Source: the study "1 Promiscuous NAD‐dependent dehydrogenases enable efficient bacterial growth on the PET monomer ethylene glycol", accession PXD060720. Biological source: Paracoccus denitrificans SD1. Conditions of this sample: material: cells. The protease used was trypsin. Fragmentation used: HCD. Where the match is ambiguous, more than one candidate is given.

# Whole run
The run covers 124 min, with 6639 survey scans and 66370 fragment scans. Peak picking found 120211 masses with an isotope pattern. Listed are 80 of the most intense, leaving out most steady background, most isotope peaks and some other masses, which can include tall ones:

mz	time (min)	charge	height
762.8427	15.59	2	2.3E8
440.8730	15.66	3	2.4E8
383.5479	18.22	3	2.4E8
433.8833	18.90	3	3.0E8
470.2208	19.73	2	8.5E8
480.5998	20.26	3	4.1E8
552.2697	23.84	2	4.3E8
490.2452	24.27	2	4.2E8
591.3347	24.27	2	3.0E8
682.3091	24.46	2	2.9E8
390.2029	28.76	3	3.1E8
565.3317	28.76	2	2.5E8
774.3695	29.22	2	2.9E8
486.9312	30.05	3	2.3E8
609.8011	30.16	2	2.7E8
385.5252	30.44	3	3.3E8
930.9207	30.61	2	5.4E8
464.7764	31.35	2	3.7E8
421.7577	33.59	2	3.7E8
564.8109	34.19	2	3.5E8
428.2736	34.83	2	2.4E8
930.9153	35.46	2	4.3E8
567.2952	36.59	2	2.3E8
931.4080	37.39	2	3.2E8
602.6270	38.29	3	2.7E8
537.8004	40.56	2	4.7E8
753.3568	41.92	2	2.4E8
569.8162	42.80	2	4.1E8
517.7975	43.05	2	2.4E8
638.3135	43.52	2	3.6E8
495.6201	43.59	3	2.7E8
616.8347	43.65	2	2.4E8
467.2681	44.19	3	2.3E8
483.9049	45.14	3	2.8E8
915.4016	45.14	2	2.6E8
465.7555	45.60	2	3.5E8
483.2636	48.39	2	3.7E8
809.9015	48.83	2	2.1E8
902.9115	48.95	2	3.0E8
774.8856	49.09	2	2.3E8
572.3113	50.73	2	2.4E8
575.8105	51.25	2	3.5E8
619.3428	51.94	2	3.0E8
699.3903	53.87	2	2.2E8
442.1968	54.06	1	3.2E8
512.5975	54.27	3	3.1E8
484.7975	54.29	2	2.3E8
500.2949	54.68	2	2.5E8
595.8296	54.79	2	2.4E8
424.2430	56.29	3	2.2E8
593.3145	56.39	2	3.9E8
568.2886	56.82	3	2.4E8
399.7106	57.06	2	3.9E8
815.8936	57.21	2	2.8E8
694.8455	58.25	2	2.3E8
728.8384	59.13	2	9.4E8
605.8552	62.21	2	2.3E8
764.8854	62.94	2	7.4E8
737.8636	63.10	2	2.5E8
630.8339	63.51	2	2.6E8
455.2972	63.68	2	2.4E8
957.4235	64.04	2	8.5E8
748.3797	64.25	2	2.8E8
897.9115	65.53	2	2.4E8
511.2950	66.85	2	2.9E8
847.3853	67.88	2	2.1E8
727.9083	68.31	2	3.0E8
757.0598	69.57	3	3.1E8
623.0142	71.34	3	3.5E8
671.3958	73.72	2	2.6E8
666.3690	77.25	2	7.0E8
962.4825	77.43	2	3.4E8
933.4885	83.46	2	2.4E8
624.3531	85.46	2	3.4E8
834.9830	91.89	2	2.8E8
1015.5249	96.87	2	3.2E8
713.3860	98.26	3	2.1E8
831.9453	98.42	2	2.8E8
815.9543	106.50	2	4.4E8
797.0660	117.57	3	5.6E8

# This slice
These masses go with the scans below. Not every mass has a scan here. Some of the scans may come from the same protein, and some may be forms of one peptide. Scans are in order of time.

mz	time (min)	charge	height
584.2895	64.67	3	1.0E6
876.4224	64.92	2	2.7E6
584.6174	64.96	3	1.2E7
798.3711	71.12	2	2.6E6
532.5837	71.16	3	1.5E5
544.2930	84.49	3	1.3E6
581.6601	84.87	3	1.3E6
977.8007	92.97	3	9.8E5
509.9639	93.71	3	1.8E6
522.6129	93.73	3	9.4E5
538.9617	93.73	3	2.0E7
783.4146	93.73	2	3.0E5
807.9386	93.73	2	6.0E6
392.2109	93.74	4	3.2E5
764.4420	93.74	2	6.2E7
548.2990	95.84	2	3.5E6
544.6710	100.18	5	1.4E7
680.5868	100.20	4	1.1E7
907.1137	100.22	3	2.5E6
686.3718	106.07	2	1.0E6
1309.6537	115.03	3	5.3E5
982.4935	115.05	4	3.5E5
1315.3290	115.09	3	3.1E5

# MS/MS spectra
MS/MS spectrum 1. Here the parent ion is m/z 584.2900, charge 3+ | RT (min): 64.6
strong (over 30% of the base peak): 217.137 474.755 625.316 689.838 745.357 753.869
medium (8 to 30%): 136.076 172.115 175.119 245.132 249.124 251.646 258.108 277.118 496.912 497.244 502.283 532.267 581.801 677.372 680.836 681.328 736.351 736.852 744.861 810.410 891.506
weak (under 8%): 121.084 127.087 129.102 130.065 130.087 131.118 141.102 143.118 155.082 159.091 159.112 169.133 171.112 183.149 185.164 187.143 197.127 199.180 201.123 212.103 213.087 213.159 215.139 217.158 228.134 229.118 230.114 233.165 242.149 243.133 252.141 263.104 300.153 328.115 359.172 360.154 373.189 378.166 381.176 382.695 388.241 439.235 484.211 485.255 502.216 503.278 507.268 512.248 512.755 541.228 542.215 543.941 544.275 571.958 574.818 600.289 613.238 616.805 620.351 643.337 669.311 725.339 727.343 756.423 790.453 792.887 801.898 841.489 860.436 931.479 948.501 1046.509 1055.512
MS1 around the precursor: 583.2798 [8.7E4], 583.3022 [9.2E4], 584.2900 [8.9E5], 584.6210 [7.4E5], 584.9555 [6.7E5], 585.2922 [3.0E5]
Shortlist:
1. MLQESVDALFDNGRR, probability 99%
Protein: DNA-directed RNA polymerase subunit beta' (rpoC, A1B017)
Annotation:
175.12  y1
388.24  y3
502.28  y4
251.65  y4^2+
382.70  y6^2+
439.24  y7^2+
948.50  y8
474.76  y8^2+
532.27  y9^2+
581.80  y10^2+
625.32  y11^2+
689.84  y12^2+
753.87  y13^2+
810.41  y14^2+
245.13  b2
373.19  b3
485.26  y4-NH3
243.13  y4-NH3^2+
600.29  y5-NH3
300.15  y5-H2O^2+
860.44  y7-NH3
931.48  y8-NH3
1046.51  y9-NH3
616.81  y11-NH3^2+
680.84  y12-H2O^2+
681.33  y12-NH3^2+
744.86  y13-H2O^2+
745.36  y13-NH3^2+
801.90  y14-NH3^2+
217.14  a2
230.11  int QE-CO
242.15  int LQ
258.11  int QE
263.10  int FD

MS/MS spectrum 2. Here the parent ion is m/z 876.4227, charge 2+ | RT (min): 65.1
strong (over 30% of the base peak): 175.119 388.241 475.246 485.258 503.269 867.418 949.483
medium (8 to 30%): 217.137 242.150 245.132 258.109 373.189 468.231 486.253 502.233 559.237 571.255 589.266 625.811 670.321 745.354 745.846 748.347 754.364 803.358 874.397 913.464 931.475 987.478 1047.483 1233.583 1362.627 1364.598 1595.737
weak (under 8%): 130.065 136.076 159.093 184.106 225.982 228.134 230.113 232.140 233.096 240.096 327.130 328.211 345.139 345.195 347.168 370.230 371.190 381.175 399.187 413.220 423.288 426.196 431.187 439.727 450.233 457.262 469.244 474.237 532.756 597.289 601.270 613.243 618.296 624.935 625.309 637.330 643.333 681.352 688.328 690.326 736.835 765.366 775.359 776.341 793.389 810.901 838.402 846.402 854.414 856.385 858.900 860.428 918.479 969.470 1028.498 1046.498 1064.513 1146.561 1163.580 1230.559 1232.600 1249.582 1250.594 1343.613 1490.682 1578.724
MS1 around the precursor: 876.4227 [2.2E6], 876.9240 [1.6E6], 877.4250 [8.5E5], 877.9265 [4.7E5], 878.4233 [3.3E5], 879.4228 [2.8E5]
Compared with scan 1, this peptide measures about 0.98 Da heavier. Shared peaks include that scan's b2, b3, y1 and y3. Shifted by that mass, divided by the ion's charge: scan 1's y4 to 503.27, y7^2+ to 439.73, y8 to 949.48, y8^2+ to 475.25, y9^2+ to 532.76.
Shortlist:
1. MLQESVDALFDN[+0.9840]GRR, probability 99%
Protein: DNA-directed RNA polymerase subunit beta' (rpoC, A1B017)
Annotation:
175.12  y1
388.24  y3
503.27  y4
618.30  y5
765.37  y6
439.73  y7^2+
949.48  y8
475.25  y8^2+
1064.51  y9
532.76  y9^2+
1163.58  y10
1250.59  y11
625.81  y11^2+
690.33  y12^2+
754.36  y13^2+
810.90  y14^2+
245.13  b2
373.19  b3
502.23  b4
589.27  b5
688.33  b6
803.36  b7
874.40  b8
987.48  b9
1249.58  b11
1364.60  b12
370.23  y3-H2O
485.26  y4-H2O
601.27  y5-NH3
748.35  y6-NH3
860.43  y7-H2O
931.48  y8-H2O
1046.50  y9-H2O
1047.48  y9-NH3
1146.56  y10-NH3
1232.60  y11-H2O
1233.58  y11-NH3
1362.63  y12-NH3
1490.68  y13-NH3
745.35  y13-H2O^2+
745.85  y13-NH3^2+
571.26  b5-H2O
670.32  b6-H2O
856.39  b8-H2O
969.47  b9-H2O
217.14  a2
345.20  a3
474.24  a4
775.36  a7
846.40  a8
867.42  parent-H2O^2+
230.11  int QE-CO
240.10  int QE-H2O
242.15  int LQ
258.11  int QE
327.13  int QES-H2O
345.14  int QES
371.19  int LQE

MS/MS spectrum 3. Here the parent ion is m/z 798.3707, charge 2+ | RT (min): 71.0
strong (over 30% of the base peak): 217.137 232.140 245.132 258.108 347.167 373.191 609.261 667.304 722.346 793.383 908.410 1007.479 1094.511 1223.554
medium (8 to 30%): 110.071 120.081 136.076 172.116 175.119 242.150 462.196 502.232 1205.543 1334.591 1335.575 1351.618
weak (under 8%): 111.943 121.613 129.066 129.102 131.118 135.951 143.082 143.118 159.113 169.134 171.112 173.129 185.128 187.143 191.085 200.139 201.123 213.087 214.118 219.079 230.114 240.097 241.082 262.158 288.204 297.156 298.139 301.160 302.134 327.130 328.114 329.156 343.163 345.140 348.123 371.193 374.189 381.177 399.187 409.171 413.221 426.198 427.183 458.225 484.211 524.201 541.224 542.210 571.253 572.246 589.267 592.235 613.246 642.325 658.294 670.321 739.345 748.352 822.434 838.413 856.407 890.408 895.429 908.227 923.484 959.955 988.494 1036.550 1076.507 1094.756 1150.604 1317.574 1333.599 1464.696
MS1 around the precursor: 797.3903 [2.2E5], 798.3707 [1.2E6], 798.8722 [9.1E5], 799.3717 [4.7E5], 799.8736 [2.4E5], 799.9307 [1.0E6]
Against scan 2, the neutral mass is about 156.10 Da lighter. The peaks in common include scan 2's b2, b3, b4, b5 and y1. Moved by the same mass: scan 2's y3 to 232.14 (y2 here), y4 to 347.17 (y3 here), y5 to 462.20 (y4 here), y6 to 609.26 (y5 here), y8 to 793.38 (y7 here).
Shortlist:
1. MLQESVDALFDN[+0.9840]GR, probability 99%
Protein: DNA-directed RNA polymerase subunit beta' (rpoC, A1B017)
Annotation:
175.12  y1
232.14  y2
347.17  y3
462.20  y4
609.26  y5
722.35  y6
793.38  y7
908.41  y8
1007.48  y9
1094.51  y10
1223.55  y11
1351.62  y12
1464.70  y13
245.13  b2
373.19  b3
502.23  b4
589.27  b5
329.16  y3-H2O
592.24  y5-NH3
890.41  y8-H2O
1076.51  y10-H2O
1205.54  y11-H2O
1333.60  y12-H2O
1334.59  y12-NH3
667.30  y12-H2O^2+
571.25  b5-H2O
670.32  b6-H2O
217.14  a2
185.13  int AL
230.11  int QE-CO
240.10  int QE-H2O
242.15  int LQ
258.11  int QE
302.13  int SVD
327.13  int QES-H2O
345.14  int QES
371.19  int LQE
458.23  int LQES
120.08  imm. F

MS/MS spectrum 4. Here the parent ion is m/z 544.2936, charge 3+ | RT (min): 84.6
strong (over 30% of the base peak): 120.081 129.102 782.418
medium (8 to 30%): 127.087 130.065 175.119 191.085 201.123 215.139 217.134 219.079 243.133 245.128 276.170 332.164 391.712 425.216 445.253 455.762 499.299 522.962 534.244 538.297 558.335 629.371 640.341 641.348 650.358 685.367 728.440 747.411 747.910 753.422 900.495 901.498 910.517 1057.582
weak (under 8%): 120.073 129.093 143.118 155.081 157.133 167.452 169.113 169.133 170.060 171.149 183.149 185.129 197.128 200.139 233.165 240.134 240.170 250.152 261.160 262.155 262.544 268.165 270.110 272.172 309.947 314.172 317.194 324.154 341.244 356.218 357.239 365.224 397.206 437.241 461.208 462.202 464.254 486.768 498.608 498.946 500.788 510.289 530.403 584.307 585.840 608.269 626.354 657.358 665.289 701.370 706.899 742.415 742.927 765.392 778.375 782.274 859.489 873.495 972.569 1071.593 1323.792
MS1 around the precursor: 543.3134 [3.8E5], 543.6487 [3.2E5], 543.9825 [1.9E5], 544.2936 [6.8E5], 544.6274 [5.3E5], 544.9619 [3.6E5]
Shortlist:
1. M[+15.9949]ALELFKPFIYSR, probability 99%
Protein: DNA-directed RNA polymerase subunit beta' (rpoC, A1B017)
Annotation:
175.12  y1
262.16  y2
425.22  y3
538.30  y4
685.37  y5
782.42  y6
391.71  y6^2+
910.52  y7
455.76  y7^2+
1057.58  y8
585.84  y9^2+
650.36  y10^2+
706.90  y11^2+
742.42  y12^2+
219.08  b2
332.16  b3
461.21  b4
245.13  y2-NH3
765.39  y6-NH3
641.35  y10-H2O^2+
155.08  b2-CH4SO
268.17  b3-CH4SO
397.21  b4-CH4SO
510.29  b5-CH4SO
657.36  b6-CH4SO
191.09  a2
522.96  parent-CH4SO^3+
157.13  int AL-CO
185.13  int AL
233.17  int LF-CO
243.13  int LE
261.16  int LF
276.17  int FK
314.17  int ALE
356.22  int LEL
120.08  imm. F
Likely interfering peptide: TIRPGDLFVALQAAR, charge 3, m/z 543.31; its peaks: b2 215.14, y3 317.19, y4 445.25, y5 558.34, y6 629.37, b6 640.34, y7 728.44, b7 753.42, b8 900.50

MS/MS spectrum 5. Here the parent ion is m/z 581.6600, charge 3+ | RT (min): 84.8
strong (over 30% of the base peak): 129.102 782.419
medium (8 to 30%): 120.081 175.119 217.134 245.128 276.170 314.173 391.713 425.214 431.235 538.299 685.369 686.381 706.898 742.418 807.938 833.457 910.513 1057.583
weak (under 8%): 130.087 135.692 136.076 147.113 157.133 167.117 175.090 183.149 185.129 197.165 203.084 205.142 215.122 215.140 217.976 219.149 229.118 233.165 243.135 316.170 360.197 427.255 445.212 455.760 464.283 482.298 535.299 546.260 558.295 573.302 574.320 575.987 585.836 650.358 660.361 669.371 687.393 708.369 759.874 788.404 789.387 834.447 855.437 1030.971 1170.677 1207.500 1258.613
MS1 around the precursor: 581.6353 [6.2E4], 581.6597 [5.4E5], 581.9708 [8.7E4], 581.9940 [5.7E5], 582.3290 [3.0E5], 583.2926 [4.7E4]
Against scan 4, the neutral mass is about 112.10 Da heavier. Recurring here: that scan's y6^2+, y7, y7^2+, y8, y9^2+, y10^2+, y11^2+ and y12^2+. Shifted by that mass: scan 4's b4 to 573.30 (b5 here).
Shortlist:
1. KMALELFKPFIYSR, probability 99%
Protein: DNA-directed RNA polymerase subunit beta' (rpoC, A1B017)
Annotation:
175.12  y1
425.21  y3
538.30  y4
685.37  y5
782.42  y6
391.71  y6^2+
910.51  y7
455.76  y7^2+
1057.58  y8
585.84  y9^2+
650.36  y10^2+
706.90  y11^2+
742.42  y12^2+
807.94  y13^2+
573.30  b5
833.46  b7
575.99  parent-NH3^3+
157.13  int AL-CO
175.09  int MA-CO
185.13  int AL
203.08  int MA
215.14  int LE-CO
217.13  int PF-CO
243.14  int LE
245.13  int PF
276.17  int FK
314.17  int ALE
316.17  int MAL
427.26  int ALEL
445.21  int MALE
120.08  imm. F
136.08  imm. Y

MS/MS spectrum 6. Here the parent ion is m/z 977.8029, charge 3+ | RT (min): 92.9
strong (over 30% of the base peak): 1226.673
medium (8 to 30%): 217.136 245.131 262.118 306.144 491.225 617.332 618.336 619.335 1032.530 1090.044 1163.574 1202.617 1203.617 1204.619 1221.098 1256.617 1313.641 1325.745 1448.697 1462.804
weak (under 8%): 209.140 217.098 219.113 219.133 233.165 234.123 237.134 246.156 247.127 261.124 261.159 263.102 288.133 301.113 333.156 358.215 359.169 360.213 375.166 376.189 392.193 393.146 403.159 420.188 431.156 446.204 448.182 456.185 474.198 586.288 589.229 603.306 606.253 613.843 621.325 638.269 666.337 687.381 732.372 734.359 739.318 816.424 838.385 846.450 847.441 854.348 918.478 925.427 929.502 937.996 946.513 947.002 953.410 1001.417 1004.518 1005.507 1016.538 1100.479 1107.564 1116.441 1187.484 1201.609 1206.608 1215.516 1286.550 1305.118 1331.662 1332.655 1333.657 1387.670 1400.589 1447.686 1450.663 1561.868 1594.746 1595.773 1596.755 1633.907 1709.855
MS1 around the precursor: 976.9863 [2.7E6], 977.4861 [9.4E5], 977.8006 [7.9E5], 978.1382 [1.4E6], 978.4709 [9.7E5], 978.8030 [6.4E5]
Shortlist:
1. SAFNADFDGDQMAVHVPLSLEAQLEAR, probability 99%
Protein: DNA-directed RNA polymerase subunit beta' (rpoC, A1B017)
Annotation:
246.16  y2
687.38  y6
816.42  y7
929.50  y8
1016.54  y9
1226.67  y11
613.84  y11^2+
1325.75  y12
1462.80  y13
1561.87  y14
946.51  y17^2+
1032.53  y19^2+
1090.04  y20^2+
1163.57  y21^2+
1221.10  y22^2+
1256.62  y23^2+
1313.64  y24^2+
306.14  b3
420.19  b4
491.23  b5
606.25  b6
938.00  y17-NH3^2+
1305.12  y24-NH3^2+
288.13  b3-H2O
403.16  b4-NH3
474.20  b5-NH3
589.23  b6-NH3
392.19  a4
209.14  int VH-CO
219.11  int AF
234.12  int FN-CO
237.13  int VH
262.12  int FN
263.10  int DF
301.11  int NAD
333.16  int AFN
448.18  int FNAD

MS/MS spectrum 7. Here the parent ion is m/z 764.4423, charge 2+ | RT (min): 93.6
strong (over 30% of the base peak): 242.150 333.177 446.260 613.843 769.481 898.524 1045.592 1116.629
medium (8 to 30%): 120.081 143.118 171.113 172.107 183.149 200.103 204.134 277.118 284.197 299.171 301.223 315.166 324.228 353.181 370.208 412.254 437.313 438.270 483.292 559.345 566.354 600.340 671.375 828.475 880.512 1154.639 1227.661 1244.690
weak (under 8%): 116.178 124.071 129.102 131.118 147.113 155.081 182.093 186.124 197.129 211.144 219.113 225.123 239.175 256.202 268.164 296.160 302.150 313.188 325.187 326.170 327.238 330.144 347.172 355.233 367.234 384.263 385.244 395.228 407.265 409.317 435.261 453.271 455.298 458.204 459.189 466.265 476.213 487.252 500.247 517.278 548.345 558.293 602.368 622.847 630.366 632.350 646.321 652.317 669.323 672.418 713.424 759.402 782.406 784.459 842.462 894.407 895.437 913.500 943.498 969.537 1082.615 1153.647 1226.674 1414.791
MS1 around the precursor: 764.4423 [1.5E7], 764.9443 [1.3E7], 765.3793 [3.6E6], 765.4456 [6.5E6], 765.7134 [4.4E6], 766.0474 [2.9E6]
Shortlist:
1. LGIQAFEPILIEGK, probability 99%
Protein: DNA-directed RNA polymerase subunit beta' (rpoC, A1B017)
Annotation:
147.11  y1
204.13  y2
333.18  y3
446.26  y4
559.35  y5
769.48  y7
385.24  y7^2+
898.52  y8
1045.59  y9
1116.63  y10
1244.69  y11
622.85  y11^2+
1414.79  y13
171.11  b2
284.20  b3
412.25  b4
483.29  b5
630.37  b6
759.40  b7
969.54  b9
1082.62  b10
129.10  y1-H2O
186.12  y2-H2O
315.17  y3-H2O
880.51  y8-H2O
1226.67  y11-H2O
1227.66  y11-NH3
613.84  y11-H2O^2+
395.23  b4-NH3
466.27  b5-NH3
143.12  a2
256.20  a3
384.26  a4
455.30  a5
602.37  a6
172.11  int QA-CO
183.15  int PI-CO
200.10  int QA
211.14  int PI
219.11  int AF
242.15  int IQ
277.12  int FE
299.17  int GIQ
313.19  int IQA
324.23  int PIL
347.17  int QAF
370.21  int GIQA
437.31  int PILI
453.27  int EPIL
476.21  int QAFE
487.25  int FEPI
566.35  int PILIE
120.08  imm. F

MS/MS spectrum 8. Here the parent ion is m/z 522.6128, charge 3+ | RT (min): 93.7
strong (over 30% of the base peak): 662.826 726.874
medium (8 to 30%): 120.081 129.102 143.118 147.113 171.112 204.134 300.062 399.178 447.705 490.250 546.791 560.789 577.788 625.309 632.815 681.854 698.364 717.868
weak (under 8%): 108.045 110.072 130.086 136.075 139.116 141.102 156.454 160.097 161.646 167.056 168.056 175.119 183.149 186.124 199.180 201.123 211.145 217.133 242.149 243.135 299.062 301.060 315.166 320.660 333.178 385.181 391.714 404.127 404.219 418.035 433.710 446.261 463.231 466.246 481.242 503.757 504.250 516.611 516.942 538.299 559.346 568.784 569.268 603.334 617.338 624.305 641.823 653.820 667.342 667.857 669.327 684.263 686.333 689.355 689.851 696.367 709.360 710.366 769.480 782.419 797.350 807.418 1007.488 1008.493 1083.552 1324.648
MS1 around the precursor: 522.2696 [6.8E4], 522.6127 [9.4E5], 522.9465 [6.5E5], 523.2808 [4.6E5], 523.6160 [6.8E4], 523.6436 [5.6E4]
Relative to scan 7, this peptide measures about 37.95 Da heavier. The peaks in common include that scan's b2, y1, y2, y3, y4, y5 and y7. Moved by the same mass, divided by the ion's charge: that scan's b7 to 797.35, b9 to 1007.49, y9 to 1083.55, y11^2+ to 641.82.
Shortlist:
1. LGIQAFEPILIEGK with a calcium ion in place of two protons (+37.947 Da); the site is not settled, probability 90%
Protein: DNA-directed RNA polymerase subunit beta' (rpoC, A1B017)
Annotation:
147.11  y1
204.13  y2
333.18  y3
446.26  y4
559.35  y5
769.48  y7
1083.55  y9
577.79  y10^2+
641.82  y11^2+
698.36  y12^2+
726.87  y13^2+
171.11  b2
797.35  b7
1007.49  b9
129.10  y1-H2O
130.09  y1-NH3
186.12  y2-H2O
315.17  y3-H2O
568.78  y10-H2O^2+
632.82  y11-H2O^2+
689.36  y12-H2O^2+
689.85  y12-NH3^2+
717.87  y13-H2O^2+
143.12  a2
516.61  parent-H2O^3+
516.94  parent-NH3^3+
183.15  int PI-CO
211.15  int PI
242.15  int IQ
243.14  int IE
120.08  imm. F
1008.49  b9 isotope

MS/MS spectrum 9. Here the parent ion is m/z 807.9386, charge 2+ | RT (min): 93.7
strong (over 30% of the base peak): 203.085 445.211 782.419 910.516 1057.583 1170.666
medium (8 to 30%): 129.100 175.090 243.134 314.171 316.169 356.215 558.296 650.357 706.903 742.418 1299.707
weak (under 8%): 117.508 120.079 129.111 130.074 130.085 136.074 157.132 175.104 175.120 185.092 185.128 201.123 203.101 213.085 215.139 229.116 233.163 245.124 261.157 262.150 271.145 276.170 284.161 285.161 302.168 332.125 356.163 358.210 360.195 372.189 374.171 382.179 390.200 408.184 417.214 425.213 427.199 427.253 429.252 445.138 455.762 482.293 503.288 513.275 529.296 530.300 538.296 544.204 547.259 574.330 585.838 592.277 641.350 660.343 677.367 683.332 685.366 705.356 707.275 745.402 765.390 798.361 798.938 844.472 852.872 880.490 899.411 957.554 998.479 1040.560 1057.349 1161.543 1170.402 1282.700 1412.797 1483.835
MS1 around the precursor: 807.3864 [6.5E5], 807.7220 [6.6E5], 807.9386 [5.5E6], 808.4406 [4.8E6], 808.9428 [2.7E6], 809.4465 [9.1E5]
Against scan 4, this peptide measures about 16.00 Da lighter. Recurring here: that scan's y6, y7, y7^2+, y8, y9^2+, y10^2+, y11^2+ and y12^2+. Shifted by that mass: that scan's b2 to 203.09, b3 to 316.17, b4 to 445.21.
Shortlist:
1. MALELFKPFIYSR, probability 99%
Protein: DNA-directed RNA polymerase subunit beta' (rpoC, A1B017)
Annotation:
175.12  y1
262.15  y2
425.21  y3
538.30  y4
685.37  y5
782.42  y6
910.52  y7
455.76  y7^2+
1057.58  y8
529.30  y8^2+
1170.67  y9
585.84  y9^2+
1299.71  y10
650.36  y10^2+
1412.80  y11
706.90  y11^2+
1483.84  y12
742.42  y12^2+
203.09  b2
316.17  b3
445.21  b4
558.30  b5
677.37  b11^2+
245.12  y2-NH3
408.18  y3-NH3
765.39  y6-NH3
1040.56  y8-NH3
641.35  y10-H2O^2+
427.20  b4-H2O
175.09  a2
417.21  a4
530.30  a5
798.94  parent-H2O^2+
157.13  int AL-CO
185.13  int AL
215.14  int LE-CO
243.13  int LE
276.17  int FK
314.17  int ALE
356.22  int LEL
358.21  int PFI
372.19  int ELF-H2O
390.20  int ELF
427.25  int ALEL
503.29  int LELF
120.08  imm. F
136.07  imm. Y

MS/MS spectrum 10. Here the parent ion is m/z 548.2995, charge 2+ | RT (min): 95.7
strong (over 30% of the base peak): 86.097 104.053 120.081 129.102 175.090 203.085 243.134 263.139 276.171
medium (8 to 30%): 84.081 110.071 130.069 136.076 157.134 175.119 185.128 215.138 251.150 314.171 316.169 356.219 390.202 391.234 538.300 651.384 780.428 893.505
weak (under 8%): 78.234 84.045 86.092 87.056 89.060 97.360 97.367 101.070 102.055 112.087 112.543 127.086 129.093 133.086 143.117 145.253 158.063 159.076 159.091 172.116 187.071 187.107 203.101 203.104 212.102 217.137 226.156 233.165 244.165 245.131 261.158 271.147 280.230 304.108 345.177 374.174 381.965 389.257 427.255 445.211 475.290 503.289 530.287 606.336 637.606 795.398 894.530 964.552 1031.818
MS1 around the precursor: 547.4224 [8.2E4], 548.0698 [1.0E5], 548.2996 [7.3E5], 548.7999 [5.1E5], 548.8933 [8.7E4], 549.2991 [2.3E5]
Against scan 9, the neutral mass is about 519.28 Da lighter. The peaks in common include scan 9's b2, b3 and b4. Moved by the same mass: scan 9's y6 to 263.14 (y2 here), y7 to 391.23 (y3 here), y8 to 538.30 (y4 here), y9 to 651.38 (y5 here), y10 to 780.43 (y6 here).
Shortlist:
1. MALELFKPF, probability 99%
Protein: DNA-directed RNA polymerase subunit beta' (rpoC, A1B017)
Annotation:
263.14  y2
391.23  y3
538.30  y4
651.38  y5
780.43  y6
893.51  y7
964.55  y8
203.09  b2
316.17  b3
445.21  b4
245.13  y2-H2O
175.09  a2
157.13  int AL-CO
185.13  int AL
215.14  int LE-CO
226.16  int KP
233.17  int LF-CO
243.13  int LE
261.16  int LF
276.17  int FK
314.17  int ALE
356.22  int LEL
389.26  int LFK
390.20  int ELF
427.26  int ALEL
503.29  int LELF
84.05  imm. E-H2O
84.08  imm. K-NH3
86.10  imm. L/I
102.06  imm. E
104.05  imm. M
120.08  imm. F

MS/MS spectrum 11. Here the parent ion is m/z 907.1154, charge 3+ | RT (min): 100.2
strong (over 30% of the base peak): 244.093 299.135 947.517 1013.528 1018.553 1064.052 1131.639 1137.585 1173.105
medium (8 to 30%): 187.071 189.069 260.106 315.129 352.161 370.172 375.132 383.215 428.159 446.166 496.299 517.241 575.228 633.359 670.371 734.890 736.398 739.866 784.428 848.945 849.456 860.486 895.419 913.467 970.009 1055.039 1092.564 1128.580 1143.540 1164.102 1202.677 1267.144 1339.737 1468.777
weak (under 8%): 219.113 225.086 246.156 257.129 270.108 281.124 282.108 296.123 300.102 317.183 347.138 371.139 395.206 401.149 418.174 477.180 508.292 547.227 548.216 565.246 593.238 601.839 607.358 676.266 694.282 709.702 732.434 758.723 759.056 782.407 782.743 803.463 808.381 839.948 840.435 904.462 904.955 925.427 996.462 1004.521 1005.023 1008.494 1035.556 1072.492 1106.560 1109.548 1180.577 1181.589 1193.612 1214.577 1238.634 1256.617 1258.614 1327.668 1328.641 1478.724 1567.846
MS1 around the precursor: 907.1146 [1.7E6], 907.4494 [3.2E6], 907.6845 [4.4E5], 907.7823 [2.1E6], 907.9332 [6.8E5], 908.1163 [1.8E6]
Shortlist:
1. GEGMAFTSLEEVEHALASGAVHLHAR, probability 99%
Protein: DNA-directed RNA polymerase subunit beta' (rpoC, A1B017)
Annotation:
246.16  y2
383.22  y3
496.30  y4
633.36  y5
317.18  y5^2+
732.43  y6
803.46  y7
860.49  y8
947.52  y9
1018.55  y10
1131.64  y11
1202.68  y12
601.84  y12^2+
1339.74  y13
670.37  y13^2+
1468.78  y14
734.89  y14^2+
1567.85  y15
784.43  y15^2+
848.95  y16^2+
913.47  y17^2+
970.01  y18^2+
1013.53  y19^2+
1064.05  y20^2+
1137.59  y21^2+
1173.11  y22^2+
1238.63  y23^2+
1267.14  y24^2+
187.07  b2
244.09  b3
375.13  b4
446.17  b5
593.24  b6
694.28  b7
839.95  y16-H2O^2+
840.44  y16-NH3^2+
904.46  y17-H2O^2+
904.96  y17-NH3^2+
1004.52  y19-H2O^2+
1005.02  y19-NH3^2+
1055.04  y20-H2O^2+
1128.58  y21-H2O^2+
1164.10  y22-H2O^2+
1258.61  y24-NH3^2+
428.16  b5-H2O
575.23  b6-H2O
347.14  a4
418.17  a5
565.25  a6
189.07  int GM
219.11  int AF
260.11  int GMA

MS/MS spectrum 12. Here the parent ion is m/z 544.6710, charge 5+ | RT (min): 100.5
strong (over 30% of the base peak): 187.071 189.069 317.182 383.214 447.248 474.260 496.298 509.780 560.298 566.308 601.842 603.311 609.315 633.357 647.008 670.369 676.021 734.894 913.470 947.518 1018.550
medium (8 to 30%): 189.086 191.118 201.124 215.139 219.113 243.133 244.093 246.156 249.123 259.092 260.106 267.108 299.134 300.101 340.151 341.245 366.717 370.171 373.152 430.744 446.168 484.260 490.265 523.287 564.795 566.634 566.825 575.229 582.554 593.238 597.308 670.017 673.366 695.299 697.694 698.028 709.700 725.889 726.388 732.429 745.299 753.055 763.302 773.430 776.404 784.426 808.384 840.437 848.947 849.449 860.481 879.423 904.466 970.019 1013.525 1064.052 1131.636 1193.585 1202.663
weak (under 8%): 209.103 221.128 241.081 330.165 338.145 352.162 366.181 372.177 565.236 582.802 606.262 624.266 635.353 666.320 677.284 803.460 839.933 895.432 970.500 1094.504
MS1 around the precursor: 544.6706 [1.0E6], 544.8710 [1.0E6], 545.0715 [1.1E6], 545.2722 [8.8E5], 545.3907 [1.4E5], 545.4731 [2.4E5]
Same neutral mass as scan 11, in a different charge state and at about the same time. Recurring here: scan 11's y13^2+, y14^2+, y15^2+, y16^2+, y17^2+, y18^2+, y19^2+ and y20^2+.
Shortlist:
1. GEGMAFTSLEEVEHALASGAVHLHAR, probability 99%
Protein: DNA-directed RNA polymerase subunit beta' (rpoC, A1B017)
Annotation:
246.16  y2
383.21  y3
496.30  y4
633.36  y5
317.18  y5^2+
732.43  y6
366.72  y6^2+
803.46  y7
860.48  y8
430.74  y8^2+
947.52  y9
474.26  y9^2+
1018.55  y10
509.78  y10^2+
1131.64  y11
1202.66  y12
601.84  y12^2+
670.37  y13^2+
447.25  y13^3+
734.89  y14^2+
490.27  y14^3+
784.43  y15^2+
523.29  y15^3+
848.95  y16^2+
566.31  y16^3+
913.47  y17^2+
609.32  y17^3+
970.02  y18^2+
647.01  y18^3+
1013.53  y19^2+
676.02  y19^3+
1064.05  y20^2+
709.70  y20^3+
187.07  b2
244.09  b3
446.17  b5
593.24  b6
725.89  y14-H2O^2+
726.39  y14-NH3^2+
839.93  y16-H2O^2+
840.44  y16-NH3^2+
904.47  y17-H2O^2+
575.23  b6-H2O
763.30  b8-H2O
189.07  int GM
189.09  int TS
191.12  int AF-CO
201.12  int SL
209.10  int HA
215.14  int LE-CO
219.11  int AF
221.13  int FT-CO
241.08  int EE-H2O
243.13  int LE
249.12  int FT
259.09  int EE
260.11  int GMA
267.11  int EH
330.17  int SLE
338.15  int EHA
372.18  int LEE
849.45  y16^2+ isotope

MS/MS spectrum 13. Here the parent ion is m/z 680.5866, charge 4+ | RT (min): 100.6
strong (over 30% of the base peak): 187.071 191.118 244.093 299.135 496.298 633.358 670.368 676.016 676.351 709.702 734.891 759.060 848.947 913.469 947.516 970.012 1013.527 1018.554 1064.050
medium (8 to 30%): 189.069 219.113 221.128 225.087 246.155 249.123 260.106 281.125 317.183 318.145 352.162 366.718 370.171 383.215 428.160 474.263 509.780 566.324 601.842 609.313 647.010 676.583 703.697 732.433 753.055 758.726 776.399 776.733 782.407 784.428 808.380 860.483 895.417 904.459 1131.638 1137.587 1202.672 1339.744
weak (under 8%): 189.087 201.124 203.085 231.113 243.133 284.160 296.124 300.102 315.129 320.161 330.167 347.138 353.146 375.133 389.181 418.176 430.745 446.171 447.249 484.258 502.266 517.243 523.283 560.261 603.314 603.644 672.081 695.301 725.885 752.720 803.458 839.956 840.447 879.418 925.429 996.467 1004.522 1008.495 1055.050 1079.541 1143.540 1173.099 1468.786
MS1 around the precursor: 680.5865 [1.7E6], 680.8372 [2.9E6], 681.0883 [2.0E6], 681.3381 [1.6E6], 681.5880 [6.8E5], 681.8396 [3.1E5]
The same neutral mass as scan 12, in a different charge state and at about the same time. The peaks in common include that scan's y17^2+, y17^3+, y18^2+, y18^3+, y19^2+, y19^3+, y20^2+ and y20^3+.
Shortlist:
1. GEGMAFTSLEEVEHALASGAVHLHAR, probability 99%
Protein: DNA-directed RNA polymerase subunit beta' (rpoC, A1B017)
Annotation:
246.16  y2
383.22  y3
496.30  y4
633.36  y5
317.18  y5^2+
732.43  y6
366.72  y6^2+
803.46  y7
860.48  y8
430.75  y8^2+
947.52  y9
474.26  y9^2+
1018.55  y10
509.78  y10^2+
1131.64  y11
566.32  y11^2+
1202.67  y12
601.84  y12^2+
1339.74  y13
670.37  y13^2+
447.25  y13^3+
1468.79  y14
734.89  y14^2+
784.43  y15^2+
523.28  y15^3+
848.95  y16^2+
913.47  y17^2+
609.31  y17^3+
970.01  y18^2+
647.01  y18^3+
1013.53  y19^2+
676.02  y19^3+
1064.05  y20^2+
709.70  y20^3+
1137.59  y21^2+
758.73  y21^3+
1173.10  y22^2+
782.41  y22^3+
187.07  b2
244.09  b3
375.13  b4
446.17  b5
725.89  y14-H2O^2+
904.46  y17-H2O^2+
1004.52  y19-H2O^2+
1055.05  y20-H2O^2+
428.16  b5-H2O
347.14  a4
418.18  a5
189.07  int GM
189.09  int TS
191.12  int AF-CO
201.12  int SL
203.09  int MA
219.11  int AF
221.13  int FT-CO
231.11  int FT-H2O
243.13  int LE
249.12  int FT
260.11  int GMA
320.16  int AFT
330.17  int SLE
676.35  y19^3+ isotope
759.06  y21^3+ isotope

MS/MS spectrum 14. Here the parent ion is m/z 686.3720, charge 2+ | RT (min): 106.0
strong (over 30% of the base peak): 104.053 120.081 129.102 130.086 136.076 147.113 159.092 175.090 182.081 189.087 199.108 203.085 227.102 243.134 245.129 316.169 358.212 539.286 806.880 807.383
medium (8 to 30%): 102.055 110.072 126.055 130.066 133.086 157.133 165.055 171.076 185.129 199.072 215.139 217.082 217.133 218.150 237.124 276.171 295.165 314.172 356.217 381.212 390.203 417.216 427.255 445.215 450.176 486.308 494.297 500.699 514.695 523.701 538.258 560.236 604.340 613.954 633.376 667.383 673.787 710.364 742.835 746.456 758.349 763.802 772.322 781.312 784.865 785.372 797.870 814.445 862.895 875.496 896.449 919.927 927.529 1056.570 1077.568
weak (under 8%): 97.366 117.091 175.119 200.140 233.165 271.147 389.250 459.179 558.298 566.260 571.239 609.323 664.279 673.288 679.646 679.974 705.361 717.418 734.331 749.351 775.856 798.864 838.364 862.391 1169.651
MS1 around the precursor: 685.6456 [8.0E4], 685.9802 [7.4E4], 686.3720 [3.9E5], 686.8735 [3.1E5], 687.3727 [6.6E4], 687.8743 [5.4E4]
Compared with scan 9, this peptide measures about 243.13 Da lighter. The peaks in common include scan 9's b2, b3, b4 and b5. Shifted by that mass: that scan's y3 to 182.08 (y1 here), y4 to 295.17 (y2 here), y6 to 539.29 (y4 here), y7 to 667.38 (y5 here), y8 to 814.45 (y6 here).
Shortlist:
1. MALELFKPFIY, probability 99%
Protein: DNA-directed RNA polymerase subunit beta' (rpoC, A1B017)
Annotation:
182.08  y1
295.17  y2
539.29  y4
667.38  y5
814.45  y6
927.53  y7
1056.57  y8
1169.65  y9
203.09  b2
316.17  b3
445.22  b4
558.30  b5
705.36  b6
1077.57  b9
175.09  a2
417.22  a4
314.17  int ALE
356.22  int LEL
358.21  int PFI
390.20  int ELF
427.26  int ALEL
486.31  int LFKP
102.06  imm. E
104.05  imm. M
120.08  imm. F
136.08  imm. Y

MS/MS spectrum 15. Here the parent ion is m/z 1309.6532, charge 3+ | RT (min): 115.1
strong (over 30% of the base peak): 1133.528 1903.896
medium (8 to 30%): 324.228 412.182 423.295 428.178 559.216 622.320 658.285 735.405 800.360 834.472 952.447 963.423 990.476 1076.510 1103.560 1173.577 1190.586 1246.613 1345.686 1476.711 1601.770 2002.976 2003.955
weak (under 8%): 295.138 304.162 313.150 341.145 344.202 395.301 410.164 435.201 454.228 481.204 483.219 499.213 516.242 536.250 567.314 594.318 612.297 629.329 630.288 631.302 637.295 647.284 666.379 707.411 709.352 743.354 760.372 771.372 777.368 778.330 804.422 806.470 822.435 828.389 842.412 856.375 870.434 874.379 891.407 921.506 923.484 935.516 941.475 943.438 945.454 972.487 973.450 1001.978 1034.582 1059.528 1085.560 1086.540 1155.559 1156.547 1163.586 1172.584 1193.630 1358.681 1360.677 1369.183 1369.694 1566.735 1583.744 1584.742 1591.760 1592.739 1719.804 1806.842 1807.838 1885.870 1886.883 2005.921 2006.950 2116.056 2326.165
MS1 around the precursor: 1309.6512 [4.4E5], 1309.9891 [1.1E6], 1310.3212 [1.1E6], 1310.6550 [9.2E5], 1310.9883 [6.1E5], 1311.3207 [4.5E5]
Shortlist:
1. VLMMSTNNVLSPAN[+0.9840]GAPIIVPSQDMVLGLYYTTMER, probability 90%
Protein: DNA-directed RNA polymerase subunit beta' (rpoC, A1B017)
Annotation:
304.16  y2
435.20  y3
536.25  y4
637.30  y5
800.36  y6
963.42  y7
1076.51  y8
1133.53  y9
1246.61  y10
1345.69  y11
1476.71  y12
1591.76  y13
1719.80  y14
1806.84  y15
1903.90  y16
952.45  y16^2+
2002.98  y17
1001.98  y17^2+
2116.06  y18
2326.17  y20
1163.59  y20^2+
1369.18  y25^2+
344.20  b3
777.37  b7
891.41  b8
990.48  b9
1103.56  b10
1190.59  b11
1358.68  b13
1601.77  b16
1885.87  y16-H2O
1886.88  y16-NH3
943.44  y16-H2O^2+
1360.68  y25-NH3^2+
874.38  b8-NH3
973.45  b9-NH3
1085.56  b10-H2O
1086.54  b10-NH3
1172.58  b11-H2O
1173.58  b11-NH3
1583.74  b16-H2O
1584.74  b16-NH3
295.14  int PSQ-H2O
313.15  int PSQ
324.23  int PII
341.15  int PAN[+0.9840]G
412.18  int PAN[+0.9840]GA
423.30  int PIIV
428.18  int PSQD
559.22  int PSQDM
658.29  int PSQDMV
1369.69  y25^2+ isotope
1807.84  y15 isotope

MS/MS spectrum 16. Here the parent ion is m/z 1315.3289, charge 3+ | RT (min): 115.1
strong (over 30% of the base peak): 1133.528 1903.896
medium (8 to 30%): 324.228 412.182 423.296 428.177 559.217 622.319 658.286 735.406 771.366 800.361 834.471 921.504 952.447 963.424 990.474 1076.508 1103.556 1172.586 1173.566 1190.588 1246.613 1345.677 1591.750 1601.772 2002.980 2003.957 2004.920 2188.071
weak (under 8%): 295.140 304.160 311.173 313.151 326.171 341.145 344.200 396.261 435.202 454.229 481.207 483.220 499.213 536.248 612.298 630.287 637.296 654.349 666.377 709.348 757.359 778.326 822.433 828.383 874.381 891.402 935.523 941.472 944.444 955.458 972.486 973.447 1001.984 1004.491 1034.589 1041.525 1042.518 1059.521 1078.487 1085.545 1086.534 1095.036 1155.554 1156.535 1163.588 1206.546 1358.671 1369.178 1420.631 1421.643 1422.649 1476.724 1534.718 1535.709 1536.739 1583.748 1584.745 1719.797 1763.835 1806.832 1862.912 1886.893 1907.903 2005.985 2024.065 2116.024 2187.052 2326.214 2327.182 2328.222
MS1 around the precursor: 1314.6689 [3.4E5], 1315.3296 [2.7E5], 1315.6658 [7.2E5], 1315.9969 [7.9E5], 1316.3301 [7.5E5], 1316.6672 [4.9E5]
Shortlist:
1. VLMMSTNNVLSP[+15.9949]ANGAPIIVPSQDMVLGLYYTTMER isolated at M+2, probability 75%
2. VLMMSTNNVLSPANGAP[+15.9949]IIVPSQDMVLGLYYTTMER isolated at M+2, probability 20%
Protein: DNA-directed RNA polymerase subunit beta' (rpoC, A1B017)
Annotation for the first candidate:
304.16  y2
435.20  y3
536.25  y4
637.30  y5
800.36  y6
963.42  y7
1076.51  y8
1133.53  y9
1246.61  y10
1345.68  y11
1476.72  y12
1591.75  y13
1719.80  y14
1806.83  y15
1903.90  y16
952.45  y16^2+
1001.98  y17^2+
2116.02  y18
1163.59  y20^2+
344.20  b3
891.40  b8
990.47  b9
1103.56  b10
1190.59  b11
874.38  b8-NH3
973.45  b9-NH3
1085.55  b10-H2O
1086.53  b10-NH3
1172.59  b11-H2O
1173.57  b11-NH3
295.14  int PSQ-H2O
313.15  int PSQ
324.23  int PII
423.30  int PIIV
428.18  int PSQD
559.22  int PSQDM
658.29  int PSQDMV

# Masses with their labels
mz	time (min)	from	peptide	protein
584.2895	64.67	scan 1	MLQESVDALFDNGRR	rpoC
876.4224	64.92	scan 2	MLQESVDALFDN[+0.9840]GRR	rpoC
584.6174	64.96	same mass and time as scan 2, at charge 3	MLQESVDALFDN[+0.9840]GRR	rpoC
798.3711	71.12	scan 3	MLQESVDALFDN[+0.9840]GR	rpoC
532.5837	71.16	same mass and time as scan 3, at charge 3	MLQESVDALFDN[+0.9840]GR	rpoC
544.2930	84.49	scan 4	M[+15.9949]ALELFKPFIYSR	rpoC
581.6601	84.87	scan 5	KMALELFKPFIYSR	rpoC
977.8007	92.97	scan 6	SAFNADFDGDQMAVHVPLSLEAQLEAR	rpoC
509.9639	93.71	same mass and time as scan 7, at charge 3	LGIQAFEPILIEGK	rpoC
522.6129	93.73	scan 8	LGIQAFEPILIEGK with a calcium ion in place of two protons (+37.947 Da) (unlocalised)	rpoC
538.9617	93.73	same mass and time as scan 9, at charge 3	MALELFKPFIYSR	rpoC
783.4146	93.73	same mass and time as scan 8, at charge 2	LGIQAFEPILIEGK with a calcium ion in place of two protons (+37.947 Da); the site is not settled	rpoC
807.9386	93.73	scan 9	MALELFKPFIYSR	rpoC
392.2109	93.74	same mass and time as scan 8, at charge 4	LGIQAFEPILIEGK + a calcium ion in place of two protons (+37.947 Da) (site open)	rpoC
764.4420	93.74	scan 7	LGIQAFEPILIEGK	rpoC
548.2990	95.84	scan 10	MALELFKPF	rpoC
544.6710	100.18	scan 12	GEGMAFTSLEEVEHALASGAVHLHAR	rpoC
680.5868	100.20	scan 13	GEGMAFTSLEEVEHALASGAVHLHAR	rpoC
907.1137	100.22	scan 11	GEGMAFTSLEEVEHALASGAVHLHAR	rpoC
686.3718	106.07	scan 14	MALELFKPFIY	rpoC
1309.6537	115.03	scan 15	VLMMSTNNVLSPAN[+0.9840]GAPIIVPSQDMVLGLYYTTMER	rpoC
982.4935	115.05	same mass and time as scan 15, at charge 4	VLMMSTNNVLSPAN[+0.9840]GAPIIVPSQDMVLGLYYTTMER	rpoC
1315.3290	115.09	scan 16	VLMMSTNNVLSP[+15.9949]ANGAPIIVPSQDMVLGLYYTTMER isolated at M+2 (site uncertain)	rpoC

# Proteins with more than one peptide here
- Scans 1, 2, 3, 4, 5, 6, 7, 8, 9, 10, 11, 12, 13, 14, 15 and 16: 10 peptides of DNA-directed RNA polymerase subunit beta' (rpoC, A1B017). These scans cover residues 301-315, 374-387, 435-448, 458-520 and 525-550 of its 1402 residues.